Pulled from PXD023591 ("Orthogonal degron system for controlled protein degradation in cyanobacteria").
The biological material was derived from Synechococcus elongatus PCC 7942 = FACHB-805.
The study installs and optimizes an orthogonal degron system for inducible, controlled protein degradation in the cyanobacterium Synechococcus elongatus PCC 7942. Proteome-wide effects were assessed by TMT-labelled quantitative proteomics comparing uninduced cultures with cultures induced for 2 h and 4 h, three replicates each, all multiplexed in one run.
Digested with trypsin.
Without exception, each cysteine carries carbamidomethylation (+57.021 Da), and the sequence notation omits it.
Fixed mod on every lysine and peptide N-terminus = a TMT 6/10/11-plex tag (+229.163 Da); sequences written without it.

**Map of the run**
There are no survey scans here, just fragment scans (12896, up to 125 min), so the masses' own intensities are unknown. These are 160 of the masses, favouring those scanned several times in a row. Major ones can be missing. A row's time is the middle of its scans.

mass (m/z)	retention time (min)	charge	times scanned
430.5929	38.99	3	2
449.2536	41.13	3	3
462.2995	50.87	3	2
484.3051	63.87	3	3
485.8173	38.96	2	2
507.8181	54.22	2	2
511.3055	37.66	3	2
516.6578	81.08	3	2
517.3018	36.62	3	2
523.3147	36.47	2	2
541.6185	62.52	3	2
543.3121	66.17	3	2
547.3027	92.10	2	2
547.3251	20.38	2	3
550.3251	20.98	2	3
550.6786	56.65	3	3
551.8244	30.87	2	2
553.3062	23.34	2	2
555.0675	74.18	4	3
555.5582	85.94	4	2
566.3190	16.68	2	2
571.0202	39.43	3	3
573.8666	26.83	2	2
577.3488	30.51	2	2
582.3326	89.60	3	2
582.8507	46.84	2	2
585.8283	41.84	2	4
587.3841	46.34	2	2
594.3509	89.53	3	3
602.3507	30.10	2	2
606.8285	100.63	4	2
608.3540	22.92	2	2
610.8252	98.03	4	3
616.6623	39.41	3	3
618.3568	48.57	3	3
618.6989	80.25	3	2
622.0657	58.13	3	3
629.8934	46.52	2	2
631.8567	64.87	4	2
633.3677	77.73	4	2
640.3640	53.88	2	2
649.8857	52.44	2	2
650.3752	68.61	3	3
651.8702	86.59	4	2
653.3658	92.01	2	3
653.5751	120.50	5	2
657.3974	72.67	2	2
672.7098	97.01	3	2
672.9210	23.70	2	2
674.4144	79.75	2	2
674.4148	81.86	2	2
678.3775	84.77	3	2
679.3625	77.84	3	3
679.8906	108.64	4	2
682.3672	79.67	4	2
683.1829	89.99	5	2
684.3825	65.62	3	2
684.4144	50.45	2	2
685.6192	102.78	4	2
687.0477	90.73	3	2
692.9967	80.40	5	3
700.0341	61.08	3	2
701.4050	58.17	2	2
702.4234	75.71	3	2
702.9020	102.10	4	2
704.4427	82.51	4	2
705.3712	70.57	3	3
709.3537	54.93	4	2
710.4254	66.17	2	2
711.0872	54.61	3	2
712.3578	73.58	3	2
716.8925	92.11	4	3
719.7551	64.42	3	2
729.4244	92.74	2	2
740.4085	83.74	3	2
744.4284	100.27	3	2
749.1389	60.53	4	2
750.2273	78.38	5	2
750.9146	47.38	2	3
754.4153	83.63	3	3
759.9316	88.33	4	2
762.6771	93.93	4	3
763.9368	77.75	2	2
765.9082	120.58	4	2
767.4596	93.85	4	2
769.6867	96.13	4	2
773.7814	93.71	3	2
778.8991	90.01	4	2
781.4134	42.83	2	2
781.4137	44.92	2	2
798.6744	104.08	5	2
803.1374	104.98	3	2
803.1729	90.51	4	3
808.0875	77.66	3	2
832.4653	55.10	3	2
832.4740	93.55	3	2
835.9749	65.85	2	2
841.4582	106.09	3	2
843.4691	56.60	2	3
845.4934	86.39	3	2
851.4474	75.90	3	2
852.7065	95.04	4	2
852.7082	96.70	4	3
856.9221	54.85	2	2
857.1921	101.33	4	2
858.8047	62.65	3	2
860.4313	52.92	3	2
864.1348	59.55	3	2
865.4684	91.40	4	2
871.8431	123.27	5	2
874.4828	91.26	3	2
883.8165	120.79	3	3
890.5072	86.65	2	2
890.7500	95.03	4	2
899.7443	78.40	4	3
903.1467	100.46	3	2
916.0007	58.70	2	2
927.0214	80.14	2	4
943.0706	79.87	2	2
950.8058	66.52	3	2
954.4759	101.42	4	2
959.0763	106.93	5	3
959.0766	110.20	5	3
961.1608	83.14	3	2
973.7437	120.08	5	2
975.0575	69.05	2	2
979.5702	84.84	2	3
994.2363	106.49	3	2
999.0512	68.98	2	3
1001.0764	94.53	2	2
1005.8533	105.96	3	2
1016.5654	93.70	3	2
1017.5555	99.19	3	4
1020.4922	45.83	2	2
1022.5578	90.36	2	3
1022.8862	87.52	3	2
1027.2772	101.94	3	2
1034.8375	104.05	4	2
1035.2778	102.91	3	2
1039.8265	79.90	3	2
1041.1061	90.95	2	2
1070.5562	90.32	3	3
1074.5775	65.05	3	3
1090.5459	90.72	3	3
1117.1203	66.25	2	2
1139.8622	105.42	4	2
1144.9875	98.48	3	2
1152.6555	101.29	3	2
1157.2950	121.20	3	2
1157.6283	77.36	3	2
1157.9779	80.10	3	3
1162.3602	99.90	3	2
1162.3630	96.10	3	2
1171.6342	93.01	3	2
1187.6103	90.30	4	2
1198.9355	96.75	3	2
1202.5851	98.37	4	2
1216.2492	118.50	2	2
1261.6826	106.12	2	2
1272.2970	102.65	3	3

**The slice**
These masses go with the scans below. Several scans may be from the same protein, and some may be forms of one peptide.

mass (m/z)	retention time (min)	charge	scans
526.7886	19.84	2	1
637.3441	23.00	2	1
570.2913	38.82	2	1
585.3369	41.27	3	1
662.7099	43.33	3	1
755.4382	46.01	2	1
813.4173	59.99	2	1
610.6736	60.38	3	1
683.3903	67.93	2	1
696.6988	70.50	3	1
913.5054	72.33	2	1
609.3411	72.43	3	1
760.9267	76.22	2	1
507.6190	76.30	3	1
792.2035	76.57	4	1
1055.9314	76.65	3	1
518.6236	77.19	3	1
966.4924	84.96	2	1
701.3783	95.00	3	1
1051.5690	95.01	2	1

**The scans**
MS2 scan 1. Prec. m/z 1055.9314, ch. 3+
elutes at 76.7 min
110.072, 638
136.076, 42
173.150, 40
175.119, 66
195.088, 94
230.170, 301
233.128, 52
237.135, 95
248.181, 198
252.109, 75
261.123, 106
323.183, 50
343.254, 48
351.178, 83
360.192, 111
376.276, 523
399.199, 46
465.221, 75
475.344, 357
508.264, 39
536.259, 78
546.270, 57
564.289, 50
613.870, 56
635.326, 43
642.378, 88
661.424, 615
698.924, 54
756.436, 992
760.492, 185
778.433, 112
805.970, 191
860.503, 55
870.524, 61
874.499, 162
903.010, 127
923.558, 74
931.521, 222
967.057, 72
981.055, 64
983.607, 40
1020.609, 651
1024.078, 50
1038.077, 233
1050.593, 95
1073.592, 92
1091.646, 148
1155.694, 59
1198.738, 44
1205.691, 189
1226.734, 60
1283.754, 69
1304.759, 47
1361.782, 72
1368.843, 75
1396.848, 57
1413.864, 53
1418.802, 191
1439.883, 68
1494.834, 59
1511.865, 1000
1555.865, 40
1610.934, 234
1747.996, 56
Annotated peaks:
y1 376.276
y2 475.344
y3 661.424
y4 760.492
y5 923.558
y6 1020.609
y7 1091.646
y8 1205.691
y9 1304.759
y10 1361.782
y11 1418.802
y12 1555.865
y12++ 778.433
b1 343.254
b5 870.524
b6 983.607
b8 1155.694
b9 1226.734
b9++ 613.870
b10 1283.754
b10++ 642.378
b11 1396.848
b11++ 698.924
b12 1511.865
b12++ 756.436
b13 1610.934
b13++ 805.970
b14 1747.996
b14++ 874.499
b15++ 903.010
b16++ 931.521
b17++ 981.055
b18++ 1038.077
b19++ 1073.592
b12-NH3 1494.834
a9 1198.738
a11 1368.843
internal HG 195.088
internal PY-CO 233.128
internal VH 237.135
internal HGG 252.109
internal PY 261.123
internal VHGG 351.178
internal PYV 360.192
internal PYVW 546.270
immonium H 110.072
immonium Y 136.076
tag ion 230.170
First choice: IIREELTAAGLDVHGGVNAPYVWVK
Estimated confidence: 0.99
Protein: LL-diaminopimelate aminotransferase (dapL, Q31PY6)

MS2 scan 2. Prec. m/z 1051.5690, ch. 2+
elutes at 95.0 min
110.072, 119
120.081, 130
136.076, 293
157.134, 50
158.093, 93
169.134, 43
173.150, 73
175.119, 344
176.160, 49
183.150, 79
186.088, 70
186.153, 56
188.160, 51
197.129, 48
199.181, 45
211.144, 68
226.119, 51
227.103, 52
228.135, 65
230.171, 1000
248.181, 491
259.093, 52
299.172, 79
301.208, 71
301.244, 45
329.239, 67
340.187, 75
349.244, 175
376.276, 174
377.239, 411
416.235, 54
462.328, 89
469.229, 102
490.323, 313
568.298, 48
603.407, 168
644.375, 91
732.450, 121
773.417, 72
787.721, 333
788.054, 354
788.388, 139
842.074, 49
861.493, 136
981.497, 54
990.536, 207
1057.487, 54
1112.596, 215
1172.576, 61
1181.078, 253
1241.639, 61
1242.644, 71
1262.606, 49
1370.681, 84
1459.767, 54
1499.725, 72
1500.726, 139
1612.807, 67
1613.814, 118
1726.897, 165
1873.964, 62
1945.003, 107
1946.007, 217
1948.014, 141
Annotated peaks:
y1 175.119
y5 644.375
y6 773.417
y9 1112.596
y10 1241.639
y11 1370.681
y12 1499.725
y13 1612.807
b1 377.239
b2 490.323
b3 603.407
b4 732.450
b5 861.493
b6 990.536
y1-NH3 158.093
a1 349.244
a2 462.328
internal EPL 340.187
internal EEPL 469.229
internal PLEEV 568.298
immonium F 120.081
tag ion 230.171
y10 13C 1242.644
y13 13C 1613.814
First choice: FLLEEEPLEEVLQER
Estimated confidence: 0.99
Protein: DUF2488 family protein (Synpcc7942_0988, Q31PK1)

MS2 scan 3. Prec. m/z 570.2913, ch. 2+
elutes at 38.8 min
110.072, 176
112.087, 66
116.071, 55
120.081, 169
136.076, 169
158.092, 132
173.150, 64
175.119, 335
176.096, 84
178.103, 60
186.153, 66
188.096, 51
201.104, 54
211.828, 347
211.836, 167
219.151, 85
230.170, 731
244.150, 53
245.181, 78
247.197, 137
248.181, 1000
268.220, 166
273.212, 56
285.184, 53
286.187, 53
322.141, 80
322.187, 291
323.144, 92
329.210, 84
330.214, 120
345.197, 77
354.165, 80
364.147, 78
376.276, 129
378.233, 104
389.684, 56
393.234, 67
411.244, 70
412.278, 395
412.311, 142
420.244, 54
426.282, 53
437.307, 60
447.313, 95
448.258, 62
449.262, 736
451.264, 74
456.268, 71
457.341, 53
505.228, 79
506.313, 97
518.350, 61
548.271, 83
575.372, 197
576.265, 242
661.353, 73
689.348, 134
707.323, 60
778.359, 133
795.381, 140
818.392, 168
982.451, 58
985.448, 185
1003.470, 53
Annotated peaks:
y1 175.119
y2 322.187
y6 795.381
b1 345.197
b2 505.228
b3 576.265
b4 689.348
b5 818.392
y1-NH3 158.092
y6-NH3 778.359
y6-NH3++ 389.684
a3 548.271
a4 661.353
immonium R-NH3 112.087
immonium F 120.081
tag ion 230.170
First choice: DCAIEFR
Estimated confidence: 0.99
Protein: LL-diaminopimelate aminotransferase (dapL, Q31PY6)

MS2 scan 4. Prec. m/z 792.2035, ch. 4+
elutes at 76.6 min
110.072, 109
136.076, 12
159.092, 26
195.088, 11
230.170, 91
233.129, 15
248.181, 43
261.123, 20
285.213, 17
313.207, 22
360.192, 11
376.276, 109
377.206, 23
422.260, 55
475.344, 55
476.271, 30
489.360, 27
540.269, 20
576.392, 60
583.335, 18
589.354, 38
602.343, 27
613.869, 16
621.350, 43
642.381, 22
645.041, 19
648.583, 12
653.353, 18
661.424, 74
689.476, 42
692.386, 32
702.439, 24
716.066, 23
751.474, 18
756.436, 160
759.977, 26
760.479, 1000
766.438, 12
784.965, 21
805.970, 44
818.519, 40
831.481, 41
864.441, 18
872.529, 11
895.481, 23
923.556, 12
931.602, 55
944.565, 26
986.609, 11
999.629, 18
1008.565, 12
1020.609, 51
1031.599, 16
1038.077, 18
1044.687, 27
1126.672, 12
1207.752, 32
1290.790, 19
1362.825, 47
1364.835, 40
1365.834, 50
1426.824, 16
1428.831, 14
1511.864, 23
The same neutral mass as scan 1, at another charge and at about the same time. Recurring here: scan 1's b12++, b13++, b18++, y1, y2, y3, y5 and y6.
Annotated peaks:
y1 376.276
y2 475.344
y3 661.424
y5 923.556
y6 1020.609
b9++ 613.869
b10++ 642.381
b12 1511.864
b12++ 756.436
b13++ 805.970
b14+++ 583.335
b15+++ 602.343
b16+++ 621.350
b18++ 1038.077
b18+++ 692.386
b19+++ 716.066
internal HG 195.088
internal PY-CO 233.129
internal PY 261.123
internal PYV 360.192
immonium H 110.072
immonium Y 136.076
immonium W 159.092
tag ion 230.170
First choice: IIREELTAAGLDVHGGVNAPYVWVK
Estimated confidence: 0.99
Protein: LL-diaminopimelate aminotransferase (dapL, Q31PY6)
Probably co-isolated: M[Oxidation]YILEISLK [z=2] - y2 489.360, b2 540.269, y3 576.392, b3 653.353, y4 689.476, b4 766.438, y5 818.519, b5 895.481, y6 931.602, b6 1008.565, y7 1044.687, y8 1207.752

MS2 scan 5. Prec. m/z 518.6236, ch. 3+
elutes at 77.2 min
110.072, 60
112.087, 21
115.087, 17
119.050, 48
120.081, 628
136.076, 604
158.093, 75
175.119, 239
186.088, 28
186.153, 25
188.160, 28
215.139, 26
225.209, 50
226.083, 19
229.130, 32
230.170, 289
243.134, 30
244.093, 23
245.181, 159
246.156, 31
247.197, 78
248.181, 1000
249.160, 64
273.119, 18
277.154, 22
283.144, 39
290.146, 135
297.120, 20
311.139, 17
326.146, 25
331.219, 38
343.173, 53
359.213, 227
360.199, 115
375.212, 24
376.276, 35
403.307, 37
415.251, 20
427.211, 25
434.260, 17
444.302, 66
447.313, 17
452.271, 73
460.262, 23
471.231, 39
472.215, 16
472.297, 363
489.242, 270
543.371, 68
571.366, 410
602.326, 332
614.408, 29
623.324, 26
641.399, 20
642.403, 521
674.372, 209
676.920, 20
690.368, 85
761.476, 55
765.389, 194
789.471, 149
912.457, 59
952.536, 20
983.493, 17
Annotated peaks:
y1 175.119
y2 246.156
y3 360.199
y4 489.242
y5 602.326
y6 765.389
y7 912.457
y8 983.493
b1 359.213
b2 472.297
b3 571.366
b4 642.403
b5 789.471
b6 952.536
y1-NH3 158.093
y2-NH3 229.130
y3-NH3 343.173
y4-H2O 471.231
y4-NH3 472.215
a1 331.219
a2 444.302
a3 543.371
a4 614.408
a5 761.476
internal NA 186.088
internal LE-CO 215.139
internal EN-H2O 226.083
internal LE 243.134
internal EN 244.093
internal YL-CO 249.160
internal YL 277.154
internal FY-CO 283.144
internal FY 311.139
immonium R-NH3 112.087
immonium F 120.081
immonium Y 136.076
tag ion 230.170
First choice: ELVAFYLENAR
Estimated confidence: 0.99
Protein: LL-diaminopimelate aminotransferase (dapL, Q31PY6)

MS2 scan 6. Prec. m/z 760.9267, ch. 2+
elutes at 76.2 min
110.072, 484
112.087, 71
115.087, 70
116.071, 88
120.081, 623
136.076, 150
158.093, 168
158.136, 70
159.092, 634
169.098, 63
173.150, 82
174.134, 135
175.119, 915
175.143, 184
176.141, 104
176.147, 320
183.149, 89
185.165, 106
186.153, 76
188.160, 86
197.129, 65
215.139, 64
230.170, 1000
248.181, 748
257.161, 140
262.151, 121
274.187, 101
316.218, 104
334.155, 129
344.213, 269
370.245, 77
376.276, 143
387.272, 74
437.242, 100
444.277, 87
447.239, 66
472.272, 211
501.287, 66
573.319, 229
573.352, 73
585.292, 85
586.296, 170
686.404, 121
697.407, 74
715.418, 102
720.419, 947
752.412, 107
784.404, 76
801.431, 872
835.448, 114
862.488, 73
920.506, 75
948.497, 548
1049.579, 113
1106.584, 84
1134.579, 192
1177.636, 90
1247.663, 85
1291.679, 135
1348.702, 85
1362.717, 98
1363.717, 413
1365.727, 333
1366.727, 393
Annotated peaks:
y1 175.119
y2 274.187
y3 387.272
y4 573.352
y5 720.419
y6 835.448
y8 1049.579
y9 1177.636
b1 344.213
b2 472.272
b3 573.319
b4 686.404
b5 801.431
b6 948.497
b7 1134.579
b8 1247.663
y1-NH3 158.093
y2-NH3 257.161
y3-NH3 370.245
b5-NH3 784.404
a1 316.218
a2 444.277
a6 920.506
a7 1106.584
p-NH3++ 752.412
internal TI-H2O 197.129
internal TI 215.139
internal FW 334.155
internal FWL 447.239
immonium R-NH3 112.087
immonium F 120.081
immonium W 159.092
tag ion 230.170
First choice: NQTIDFWLVR
Estimated confidence: 0.99
Protein: DUF2488 family protein (Synpcc7942_0988, Q31PK1)

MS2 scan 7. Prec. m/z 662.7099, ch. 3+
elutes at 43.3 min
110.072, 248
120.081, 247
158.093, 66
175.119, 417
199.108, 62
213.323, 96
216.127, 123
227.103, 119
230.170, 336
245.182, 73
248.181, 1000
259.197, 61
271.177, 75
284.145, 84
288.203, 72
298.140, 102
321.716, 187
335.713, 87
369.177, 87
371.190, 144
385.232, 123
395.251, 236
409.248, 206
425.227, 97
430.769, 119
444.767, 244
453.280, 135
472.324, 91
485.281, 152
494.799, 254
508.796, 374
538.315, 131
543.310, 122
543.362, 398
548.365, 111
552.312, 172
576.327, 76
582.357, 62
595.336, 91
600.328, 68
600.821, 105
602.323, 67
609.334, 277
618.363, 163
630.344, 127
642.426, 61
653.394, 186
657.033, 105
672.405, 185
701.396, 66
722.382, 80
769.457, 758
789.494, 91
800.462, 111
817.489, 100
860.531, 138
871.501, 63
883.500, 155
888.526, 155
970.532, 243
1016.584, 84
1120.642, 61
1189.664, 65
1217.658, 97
Annotated peaks:
y1 175.119
y2 288.203
y4 472.324
y5 543.362
y6 672.405
y7 769.457
y7++ 385.232
y8 883.500
y9 970.532
b4++ 335.713
b5 817.489
b5++ 409.248
b6 888.526
b6++ 444.767
b7 1016.584
b7++ 508.796
b8++ 552.312
b9 1217.658
b9++ 609.334
b11++ 722.382
y1-NH3 158.093
y2-NH3 271.177
b3-NH3 582.357
b4-NH3 653.394
b5-NH3 800.462
b6-NH3 871.501
b8-H2O++ 543.310
b9-H2O++ 600.328
b9-NH3++ 600.821
a5 789.494
a6 860.531
a9 1189.664
p-NH3+++ 657.033
internal PE-CO 199.108
internal PE 227.103
internal PEA 298.140
internal PEAA 369.177
immonium F 120.081
tag ion 230.170
First choice: RVNAFAQSNPEAAIIR
Estimated confidence: 0.99
Protein: LL-diaminopimelate aminotransferase (dapL, Q31PY6)

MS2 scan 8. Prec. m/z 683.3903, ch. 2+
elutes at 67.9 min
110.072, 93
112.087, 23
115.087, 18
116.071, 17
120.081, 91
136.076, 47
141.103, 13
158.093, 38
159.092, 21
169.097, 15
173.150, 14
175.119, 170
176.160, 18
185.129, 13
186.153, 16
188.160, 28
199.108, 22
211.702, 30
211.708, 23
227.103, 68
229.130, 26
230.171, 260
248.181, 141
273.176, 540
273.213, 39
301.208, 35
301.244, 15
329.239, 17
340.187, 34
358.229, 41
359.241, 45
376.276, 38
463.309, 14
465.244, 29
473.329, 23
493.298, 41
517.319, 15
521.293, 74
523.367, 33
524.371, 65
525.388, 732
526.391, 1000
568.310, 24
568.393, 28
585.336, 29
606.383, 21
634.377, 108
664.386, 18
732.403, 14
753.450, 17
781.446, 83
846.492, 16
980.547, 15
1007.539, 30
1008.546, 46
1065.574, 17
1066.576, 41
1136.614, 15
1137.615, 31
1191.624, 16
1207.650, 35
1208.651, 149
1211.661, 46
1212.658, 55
Annotated peaks:
y1 175.119
y3 359.241
y5 585.336
y6 732.403
y8 1008.546
y9 1065.574
b1 301.208
b2 358.229
b3 521.293
b4 634.377
b5 781.446
b7 1007.539
y1-NH3 158.093
y2-NH3 229.130
y5-NH3 568.310
a1 273.213
a3 493.298
a4 606.383
a5 753.450
internal PEI 340.187
immonium R-NH3 112.087
immonium F 120.081
immonium Y 136.076
tag ion 230.171
First choice: AGYLFPEIAR
Estimated confidence: 0.99
Protein: LL-diaminopimelate aminotransferase (dapL, Q31PY6)

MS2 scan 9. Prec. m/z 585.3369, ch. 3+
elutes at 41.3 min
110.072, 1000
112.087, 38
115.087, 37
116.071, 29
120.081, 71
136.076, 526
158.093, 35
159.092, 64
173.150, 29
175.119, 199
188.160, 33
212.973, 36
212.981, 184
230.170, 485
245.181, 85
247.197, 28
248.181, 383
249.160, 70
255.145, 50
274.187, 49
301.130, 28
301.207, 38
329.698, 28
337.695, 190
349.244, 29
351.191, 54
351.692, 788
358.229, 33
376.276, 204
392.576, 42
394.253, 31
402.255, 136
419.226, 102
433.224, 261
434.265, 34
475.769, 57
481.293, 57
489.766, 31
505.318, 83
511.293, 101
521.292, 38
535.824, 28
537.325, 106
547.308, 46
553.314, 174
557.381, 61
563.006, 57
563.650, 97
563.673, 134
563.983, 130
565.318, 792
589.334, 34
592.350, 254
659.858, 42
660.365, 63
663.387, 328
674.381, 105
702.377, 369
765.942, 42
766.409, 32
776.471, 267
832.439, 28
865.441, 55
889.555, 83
Annotated peaks:
y1 376.276
y2 505.318
y3 592.350
y4 663.387
y5 776.471
y6 889.555
b1 301.207
b2 402.255
b3 565.318
b4 702.377
b4++ 351.692
b5 865.441
b5++ 433.224
b6++ 489.766
b3-H2O 547.308
a3 537.325
a4 674.381
internal YH 301.130
immonium H 110.072
immonium Y 136.076
tag ion 230.170
First choice: ATYHYILASEK
Estimated confidence: 0.99
Protein: DUF2488 family protein (Synpcc7942_0988, Q31PK1)

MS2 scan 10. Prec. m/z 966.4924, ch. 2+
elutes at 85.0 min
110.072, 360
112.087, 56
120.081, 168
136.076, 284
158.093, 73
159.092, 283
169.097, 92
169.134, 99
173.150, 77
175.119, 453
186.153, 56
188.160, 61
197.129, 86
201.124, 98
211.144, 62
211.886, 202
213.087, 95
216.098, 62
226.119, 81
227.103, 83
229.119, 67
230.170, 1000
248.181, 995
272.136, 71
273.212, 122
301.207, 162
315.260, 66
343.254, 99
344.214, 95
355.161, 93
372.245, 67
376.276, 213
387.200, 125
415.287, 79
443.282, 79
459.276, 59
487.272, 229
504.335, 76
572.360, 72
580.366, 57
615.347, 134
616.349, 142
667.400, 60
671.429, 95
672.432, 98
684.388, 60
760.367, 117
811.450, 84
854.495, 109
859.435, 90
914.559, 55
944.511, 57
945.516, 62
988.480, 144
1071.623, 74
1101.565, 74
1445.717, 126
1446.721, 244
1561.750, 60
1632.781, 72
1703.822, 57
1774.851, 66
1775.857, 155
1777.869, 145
Annotated peaks:
y1 175.119
y7 944.511
y12 1445.717
b1 301.207
b2 372.245
b3 487.272
b6 760.367
b7 859.435
b8 988.480
b9 1101.565
y1-NH3 158.093
y2-NH3 272.136
a1 273.212
a3 459.276
immonium R-NH3 112.087
immonium W 159.092
tag ion 230.170
y7 13C 945.516
First choice: AADGSEVELWGLWNR
Estimated confidence: 0.99
Protein: LL-diaminopimelate aminotransferase (dapL, Q31PY6)

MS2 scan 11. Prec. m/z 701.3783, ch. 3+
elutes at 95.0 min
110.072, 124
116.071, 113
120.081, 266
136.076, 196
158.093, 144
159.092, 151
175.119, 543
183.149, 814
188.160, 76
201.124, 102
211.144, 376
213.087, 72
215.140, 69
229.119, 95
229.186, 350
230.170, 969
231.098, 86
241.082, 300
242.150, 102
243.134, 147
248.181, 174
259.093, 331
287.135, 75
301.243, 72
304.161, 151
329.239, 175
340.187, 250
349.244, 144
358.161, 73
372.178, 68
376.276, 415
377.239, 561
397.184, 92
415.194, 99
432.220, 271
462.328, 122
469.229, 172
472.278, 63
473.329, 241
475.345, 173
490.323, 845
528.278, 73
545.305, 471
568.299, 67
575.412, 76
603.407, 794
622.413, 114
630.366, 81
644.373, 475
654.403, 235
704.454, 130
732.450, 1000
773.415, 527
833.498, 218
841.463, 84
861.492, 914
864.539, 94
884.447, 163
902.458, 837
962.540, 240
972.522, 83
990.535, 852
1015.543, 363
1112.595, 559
Same neutral mass as scan 2, in a different charge state and at about the same time. The peaks in common include scan 2's b3, b4, b5, b6, y1, y5, y6 and y9.
Annotated peaks:
y1 175.119
y2 304.161
y3 432.220
y4 545.305
y5 644.373
y6 773.415
y7 902.458
y8 1015.543
y9 1112.595
b1 377.239
b2 490.323
b3 603.407
b4 732.450
b5 861.492
b6 990.535
y1-NH3 158.093
y2-NH3 287.135
y3-NH3 415.194
y4-NH3 528.278
y7-H2O 884.447
b6-H2O 972.522
a1 349.244
a2 462.328
a3 575.412
a4 704.454
a5 833.498
a6 962.540
internal PL-CO 183.149
internal EV-CO 201.124
internal PL 211.144
internal LE-CO 215.140
internal EV 229.119
internal EE-CO 231.098
internal EE-H2O 241.082
internal LQ 242.150
internal LE 243.134
internal EE 259.093
internal EPL 340.187
internal EEV 358.161
internal LEE 372.178
internal EEPL 469.229
internal PLEEV 568.299
immonium F 120.081
tag ion 230.170
First choice: FLLEEEPLEEVLQER
Estimated confidence: 0.99
Protein: DUF2488 family protein (Synpcc7942_0988, Q31PK1)

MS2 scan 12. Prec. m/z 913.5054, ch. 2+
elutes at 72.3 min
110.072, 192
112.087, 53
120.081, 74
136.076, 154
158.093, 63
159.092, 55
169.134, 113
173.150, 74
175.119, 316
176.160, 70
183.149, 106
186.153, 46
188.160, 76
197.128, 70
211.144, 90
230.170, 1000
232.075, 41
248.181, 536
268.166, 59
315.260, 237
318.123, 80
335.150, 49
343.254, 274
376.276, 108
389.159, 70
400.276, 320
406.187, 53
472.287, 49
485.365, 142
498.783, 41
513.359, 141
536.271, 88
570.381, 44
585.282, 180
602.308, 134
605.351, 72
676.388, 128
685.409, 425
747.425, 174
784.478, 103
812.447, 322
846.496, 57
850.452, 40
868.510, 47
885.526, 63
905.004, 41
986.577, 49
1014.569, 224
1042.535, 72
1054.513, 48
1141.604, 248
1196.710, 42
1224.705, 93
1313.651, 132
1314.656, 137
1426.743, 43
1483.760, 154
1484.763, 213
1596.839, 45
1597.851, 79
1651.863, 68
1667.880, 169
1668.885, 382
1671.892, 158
Annotated peaks:
y1 175.119
y2 335.150
y3 406.187
y5 602.308
y7 812.447
y9 1042.535
y10 1141.604
y12 1313.651
y13 1426.743
y14 1483.760
b1 343.254
b2 400.276
b3 513.359
b4 570.381
b5 685.409
b6 784.478
b7 885.526
b8 1014.569
b10 1224.705
y1-NH3 158.093
y2-NH3 318.123
y3-NH3 389.159
y5-NH3 585.282
a1 315.260
a3 485.365
a8 986.577
a10 1196.710
internal PV-CO 169.134
internal PL-CO 183.149
internal PV 197.128
internal PL 211.144
internal AC 232.075
internal PVA 268.166
immonium R-NH3 112.087
tag ion 230.170
y12 13C 1314.656
y14 13C 1484.763
First choice: LGIGDVTEPLPVACR
Estimated confidence: 0.99
Protein: LL-diaminopimelate aminotransferase (dapL, Q31PY6)

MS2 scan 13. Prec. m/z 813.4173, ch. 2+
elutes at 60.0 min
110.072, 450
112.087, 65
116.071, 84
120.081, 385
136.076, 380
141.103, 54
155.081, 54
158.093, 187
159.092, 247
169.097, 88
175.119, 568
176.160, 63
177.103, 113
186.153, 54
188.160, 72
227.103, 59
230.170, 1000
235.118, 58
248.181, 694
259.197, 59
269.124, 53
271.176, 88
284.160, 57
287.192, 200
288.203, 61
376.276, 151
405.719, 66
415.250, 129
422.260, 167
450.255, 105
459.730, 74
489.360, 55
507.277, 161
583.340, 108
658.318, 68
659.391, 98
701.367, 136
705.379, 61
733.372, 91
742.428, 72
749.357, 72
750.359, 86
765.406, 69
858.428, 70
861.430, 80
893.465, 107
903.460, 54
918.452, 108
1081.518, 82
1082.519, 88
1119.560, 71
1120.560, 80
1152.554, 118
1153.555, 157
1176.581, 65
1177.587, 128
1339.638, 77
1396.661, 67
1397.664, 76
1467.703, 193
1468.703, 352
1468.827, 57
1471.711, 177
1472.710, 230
Annotated peaks:
y1 175.119
y2 288.203
y6 765.406
y7 893.465
y9 1119.560
y10 1176.581
y11 1339.638
b1 287.192
b2 450.255
b3 507.277
b5 733.372
b6 861.430
b7 918.452
b8 1081.518
b9 1152.554
y1-NH3 158.093
y2-NH3 271.176
a1 259.197
a2 422.260
a5 705.379
immonium R-NH3 112.087
immonium Y 136.076
immonium W 159.092
tag ion 230.170
b8 13C 1082.519
y9 13C 1120.560
b9 13C 1153.555
First choice: GYGPEQGYAWLR
Estimated confidence: 0.99
Protein: LL-diaminopimelate aminotransferase (dapL, Q31PY6)

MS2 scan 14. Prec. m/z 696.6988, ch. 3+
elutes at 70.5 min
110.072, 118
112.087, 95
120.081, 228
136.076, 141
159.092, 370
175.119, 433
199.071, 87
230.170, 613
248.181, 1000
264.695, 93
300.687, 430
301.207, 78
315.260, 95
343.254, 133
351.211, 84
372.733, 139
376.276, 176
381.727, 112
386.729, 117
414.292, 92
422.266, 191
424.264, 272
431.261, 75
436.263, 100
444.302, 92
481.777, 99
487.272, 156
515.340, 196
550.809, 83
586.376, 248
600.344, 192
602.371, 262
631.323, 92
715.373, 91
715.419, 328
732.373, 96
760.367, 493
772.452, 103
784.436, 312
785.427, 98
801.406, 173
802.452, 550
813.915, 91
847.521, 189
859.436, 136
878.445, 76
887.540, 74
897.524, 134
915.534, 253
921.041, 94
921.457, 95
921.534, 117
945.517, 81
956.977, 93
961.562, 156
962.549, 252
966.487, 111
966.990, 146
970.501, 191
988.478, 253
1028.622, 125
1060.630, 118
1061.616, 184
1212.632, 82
Compared with scan 10, this peptide measures about 156.10 Da heavier. Shared peaks include scan 10's b1, b3, b6, b7, b8 and y1.
Annotated peaks:
y1 175.119
y8++ 550.809
y13++ 801.406
b1 301.207
b3 487.272
b5 631.323
b6 760.367
b7 859.436
b8 988.478
y7-NH3 970.501
y9-NH3 1212.632
a6 732.373
immonium R-NH3 112.087
immonium W 159.092
tag ion 230.170
First choice: AADGSEVELWGLWNRR
Estimated confidence: 0.90
Protein: LL-diaminopimelate aminotransferase (dapL, Q31PY6)

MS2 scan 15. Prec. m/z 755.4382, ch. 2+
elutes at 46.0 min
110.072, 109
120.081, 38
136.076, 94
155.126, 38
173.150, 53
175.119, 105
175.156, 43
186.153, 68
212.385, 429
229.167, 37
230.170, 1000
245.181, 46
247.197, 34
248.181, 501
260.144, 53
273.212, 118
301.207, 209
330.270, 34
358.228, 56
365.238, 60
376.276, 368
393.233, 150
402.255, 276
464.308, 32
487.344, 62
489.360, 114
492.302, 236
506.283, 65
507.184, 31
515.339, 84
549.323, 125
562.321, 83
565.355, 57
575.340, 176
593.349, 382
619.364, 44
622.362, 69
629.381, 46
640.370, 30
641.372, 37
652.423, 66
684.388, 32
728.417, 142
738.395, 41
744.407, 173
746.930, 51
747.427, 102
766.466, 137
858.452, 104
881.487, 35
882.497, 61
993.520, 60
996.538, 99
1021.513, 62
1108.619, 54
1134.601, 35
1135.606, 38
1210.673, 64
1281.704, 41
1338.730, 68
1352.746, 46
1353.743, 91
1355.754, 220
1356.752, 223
Annotated peaks:
y1 376.276
y2 489.360
y3 652.423
y4 766.466
y5 881.487
y7 1108.619
b1 301.207
b2 402.255
b3 515.339
b4 629.381
b5 744.407
b6 858.452
b7 1021.513
b8 1134.601
a1 273.212
a3 487.344
a7 993.520
p-NH3++ 746.930
internal NDNY 507.184
immonium Y 136.076
tag ion 230.170
b8 13C 1135.606
First choice: ATINDNYLK
Estimated confidence: 0.99
Protein: LL-diaminopimelate aminotransferase (dapL, Q31PY6)

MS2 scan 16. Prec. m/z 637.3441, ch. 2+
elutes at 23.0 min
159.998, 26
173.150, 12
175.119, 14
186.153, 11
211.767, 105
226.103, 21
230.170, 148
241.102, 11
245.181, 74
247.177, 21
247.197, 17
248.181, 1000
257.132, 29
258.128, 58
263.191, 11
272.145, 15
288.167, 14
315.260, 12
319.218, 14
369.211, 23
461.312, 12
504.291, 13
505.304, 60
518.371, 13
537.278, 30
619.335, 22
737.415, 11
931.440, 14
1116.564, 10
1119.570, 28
Annotated peaks:
y1 175.119
y4 537.278
y8 931.440
b5 737.415
b5++ 369.211
a1 315.260
tag ion 230.170
First choice: IAAHDFQSR
Estimated confidence: 0.90
Protein: LL-diaminopimelate aminotransferase (dapL, Q31PY6)

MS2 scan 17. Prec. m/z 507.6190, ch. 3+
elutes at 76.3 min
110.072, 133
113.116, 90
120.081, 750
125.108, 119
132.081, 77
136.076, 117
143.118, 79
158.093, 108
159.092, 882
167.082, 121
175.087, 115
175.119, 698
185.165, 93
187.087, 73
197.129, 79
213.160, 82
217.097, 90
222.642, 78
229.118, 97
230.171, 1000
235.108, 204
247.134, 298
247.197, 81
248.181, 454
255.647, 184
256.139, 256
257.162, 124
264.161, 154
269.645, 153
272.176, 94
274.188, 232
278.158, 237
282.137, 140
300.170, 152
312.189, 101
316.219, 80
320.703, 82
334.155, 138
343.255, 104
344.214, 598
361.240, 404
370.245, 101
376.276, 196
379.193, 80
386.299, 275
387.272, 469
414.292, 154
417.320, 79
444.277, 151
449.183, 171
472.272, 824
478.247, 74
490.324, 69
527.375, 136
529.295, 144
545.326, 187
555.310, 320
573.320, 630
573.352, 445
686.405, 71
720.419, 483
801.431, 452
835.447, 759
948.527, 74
Same neutral mass as scan 6, at another charge and at about the same time. The peaks in common include scan 6's b4, b5, y1, y2, y3, y4, y5 and y6.
Annotated peaks:
y1 175.119
y2 274.188
y3 387.272
y4 573.352
y5 720.419
y6 835.447
y7 948.527
b1 344.214
b2 472.272
b3 573.320
b4 686.405
b5 801.431
y1-NH3 158.093
y2-NH3 257.162
y3-NH3 370.245
b3-H2O 555.310
a1 316.219
a2 444.277
a3 545.326
internal LV-CO 185.165
internal LV 213.160
internal ID 229.118
internal WL-CO 272.176
internal WL 300.170
internal FW 334.155
internal DFW 449.183
immonium F 120.081
immonium W 159.092
tag ion 230.171
First choice: NQTIDFWLVR
Estimated confidence: 0.99
Protein: DUF2488 family protein (Synpcc7942_0988, Q31PK1)

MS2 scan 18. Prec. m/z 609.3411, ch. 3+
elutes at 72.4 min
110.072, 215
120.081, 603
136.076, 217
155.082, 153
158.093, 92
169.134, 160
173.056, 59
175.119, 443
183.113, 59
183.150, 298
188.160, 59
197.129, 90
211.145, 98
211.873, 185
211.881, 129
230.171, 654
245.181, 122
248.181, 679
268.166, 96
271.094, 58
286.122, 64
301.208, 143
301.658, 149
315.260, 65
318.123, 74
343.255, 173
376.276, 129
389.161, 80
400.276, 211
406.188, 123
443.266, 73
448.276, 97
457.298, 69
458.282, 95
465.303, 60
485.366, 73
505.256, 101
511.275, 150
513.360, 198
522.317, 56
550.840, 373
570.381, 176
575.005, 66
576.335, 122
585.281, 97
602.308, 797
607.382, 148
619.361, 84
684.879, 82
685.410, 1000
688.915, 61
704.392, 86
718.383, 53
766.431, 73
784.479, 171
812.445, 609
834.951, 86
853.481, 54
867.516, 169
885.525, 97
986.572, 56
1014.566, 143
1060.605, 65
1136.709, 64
The same neutral mass as scan 12, in a different charge state and at about the same time. Recurring here: that scan's b5, b6, b7, b8, y1, y3, y5 and y7.
Annotated peaks:
y1 175.119
y3 406.188
y4 505.256
y5 602.308
y5++ 301.658
y7 812.445
b1 343.255
b2 400.276
b3 513.360
b4 570.381
b5 685.410
b6 784.479
b7 885.525
b8 1014.566
y1-NH3 158.093
y2-NH3 318.123
y3-NH3 389.161
y5-NH3 585.281
b7-H2O 867.516
a1 315.260
a3 485.366
a8 986.572
internal PV-CO 169.134
internal GD 173.056
internal PL-CO 183.150
internal PV 197.129
internal PL 211.145
internal PVA 268.166
tag ion 230.171
First choice: LGIGDVTEPLPVACR
Estimated confidence: 0.99
Protein: LL-diaminopimelate aminotransferase (dapL, Q31PY6)

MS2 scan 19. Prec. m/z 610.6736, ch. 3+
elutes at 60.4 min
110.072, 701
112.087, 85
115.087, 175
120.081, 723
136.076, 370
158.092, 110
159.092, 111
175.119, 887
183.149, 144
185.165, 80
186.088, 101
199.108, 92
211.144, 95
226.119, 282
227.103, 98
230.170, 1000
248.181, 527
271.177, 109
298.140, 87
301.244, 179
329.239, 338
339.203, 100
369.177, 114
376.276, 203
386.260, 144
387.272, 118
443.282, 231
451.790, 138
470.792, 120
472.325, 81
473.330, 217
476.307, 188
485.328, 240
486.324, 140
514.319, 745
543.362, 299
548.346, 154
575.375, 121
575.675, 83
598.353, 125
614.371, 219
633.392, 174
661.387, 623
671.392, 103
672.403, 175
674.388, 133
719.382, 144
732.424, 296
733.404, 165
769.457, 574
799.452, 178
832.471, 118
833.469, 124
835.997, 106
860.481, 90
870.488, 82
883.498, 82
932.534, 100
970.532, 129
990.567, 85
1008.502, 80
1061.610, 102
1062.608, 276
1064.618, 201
Compared with scan 7, the neutral mass is about 156.11 Da lighter. The peaks in common include scan 7's y1, y4, y5, y6, y7, y8 and y9. Shifted by that mass: that scan's b5 to 661.387 (b4 here), b6 to 732.424 (b5 here), b7 to 860.481 (b6 here).
Annotated peaks:
y1 175.119
y4 472.325
y5 543.362
y6 672.403
y7 769.457
y8 883.498
y9 970.532
b1 329.239
b2 443.282
b3 514.319
b4 661.387
b5 732.424
b6 860.481
y1-NH3 158.092
y2-NH3 271.177
a1 301.244
a3 486.324
a4 633.392
internal NA 186.088
internal PE-CO 199.108
internal PE 227.103
internal PEA 298.140
internal PEAA 369.177
immonium R-NH3 112.087
immonium F 120.081
tag ion 230.170
First choice: VNAFAQSNPEAAIIR
Estimated confidence: 0.99
Protein: LL-diaminopimelate aminotransferase (dapL, Q31PY6)

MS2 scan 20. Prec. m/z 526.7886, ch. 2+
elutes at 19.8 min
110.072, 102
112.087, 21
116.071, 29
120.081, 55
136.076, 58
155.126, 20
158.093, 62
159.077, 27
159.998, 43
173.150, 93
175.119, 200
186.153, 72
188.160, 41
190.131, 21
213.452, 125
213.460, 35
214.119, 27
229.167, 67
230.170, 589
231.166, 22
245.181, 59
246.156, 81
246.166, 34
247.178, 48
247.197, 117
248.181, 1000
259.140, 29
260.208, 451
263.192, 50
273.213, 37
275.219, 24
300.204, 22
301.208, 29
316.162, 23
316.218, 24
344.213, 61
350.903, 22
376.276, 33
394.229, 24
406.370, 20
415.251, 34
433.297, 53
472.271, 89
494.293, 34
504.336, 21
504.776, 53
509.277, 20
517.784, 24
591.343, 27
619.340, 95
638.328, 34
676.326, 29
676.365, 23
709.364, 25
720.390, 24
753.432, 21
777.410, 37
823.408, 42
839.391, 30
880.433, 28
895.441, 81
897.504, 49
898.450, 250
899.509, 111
Annotated peaks:
y1 175.119
y6 638.328
y7 709.364
b1 344.213
b2 415.251
b3 472.271
b4 619.340
b5 720.390
b6 777.410
y1-NH3 158.093
y2-NH3 259.140
y3-NH3 316.162
a1 316.218
a4 591.343
p-H2O++ 517.784
immonium R-NH3 112.087
immonium F 120.081
tag ion 230.170
First choice: NAGFTGTR
Estimated confidence: 0.99
Protein: LL-diaminopimelate aminotransferase (dapL, Q31PY6)

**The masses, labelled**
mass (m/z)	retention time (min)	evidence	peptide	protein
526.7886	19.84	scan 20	NAGFTGTR	dapL
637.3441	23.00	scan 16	IAAHDFQSR	dapL
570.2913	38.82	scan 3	DCAIEFR	dapL
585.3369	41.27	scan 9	ATYHYILASEK	DUF2488 family protein (Q31PK1)
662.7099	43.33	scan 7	RVNAFAQSNPEAAIIR	dapL
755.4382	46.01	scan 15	ATINDNYLK	dapL
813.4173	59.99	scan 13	GYGPEQGYAWLR	dapL
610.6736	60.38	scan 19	VNAFAQSNPEAAIIR	dapL
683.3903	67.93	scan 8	AGYLFPEIAR	dapL
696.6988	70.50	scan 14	AADGSEVELWGLWNRR	dapL
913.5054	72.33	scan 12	LGIGDVTEPLPVACR	dapL
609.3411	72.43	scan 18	LGIGDVTEPLPVACR	dapL
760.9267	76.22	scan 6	NQTIDFWLVR	DUF2488 family protein (Q31PK1)
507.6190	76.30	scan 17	NQTIDFWLVR	DUF2488 family protein (Q31PK1)
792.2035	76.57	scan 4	IIREELTAAGLDVHGGVNAPYVWVK	dapL
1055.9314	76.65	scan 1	IIREELTAAGLDVHGGVNAPYVWVK	dapL
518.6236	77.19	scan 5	ELVAFYLENAR	dapL
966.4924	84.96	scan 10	AADGSEVELWGLWNR	dapL
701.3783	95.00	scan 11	FLLEEEPLEEVLQER	DUF2488 family protein (Q31PK1)
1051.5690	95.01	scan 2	FLLEEEPLEEVLQER	DUF2488 family protein (Q31PK1)

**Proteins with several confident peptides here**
- Scans 1, 3, 4, 5, 7, 8, 10, 12, 13, 14, 15, 16, 18, 19 and 20: 13 peptides of LL-diaminopimelate aminotransferase (dapL, Q31PY6). These scans cover residues 2-10, 13-53, 71-82, 85-93, 239-245, 250-257, 271-286 and 316-351 of its 411 residues.
- Scans 2, 6, 9, 11 and 17: 3 peptides of DUF2488 family protein (Synpcc7942_0988, Q31PK1). These scans cover residues 2-27 and 35-44 of its 108 residues.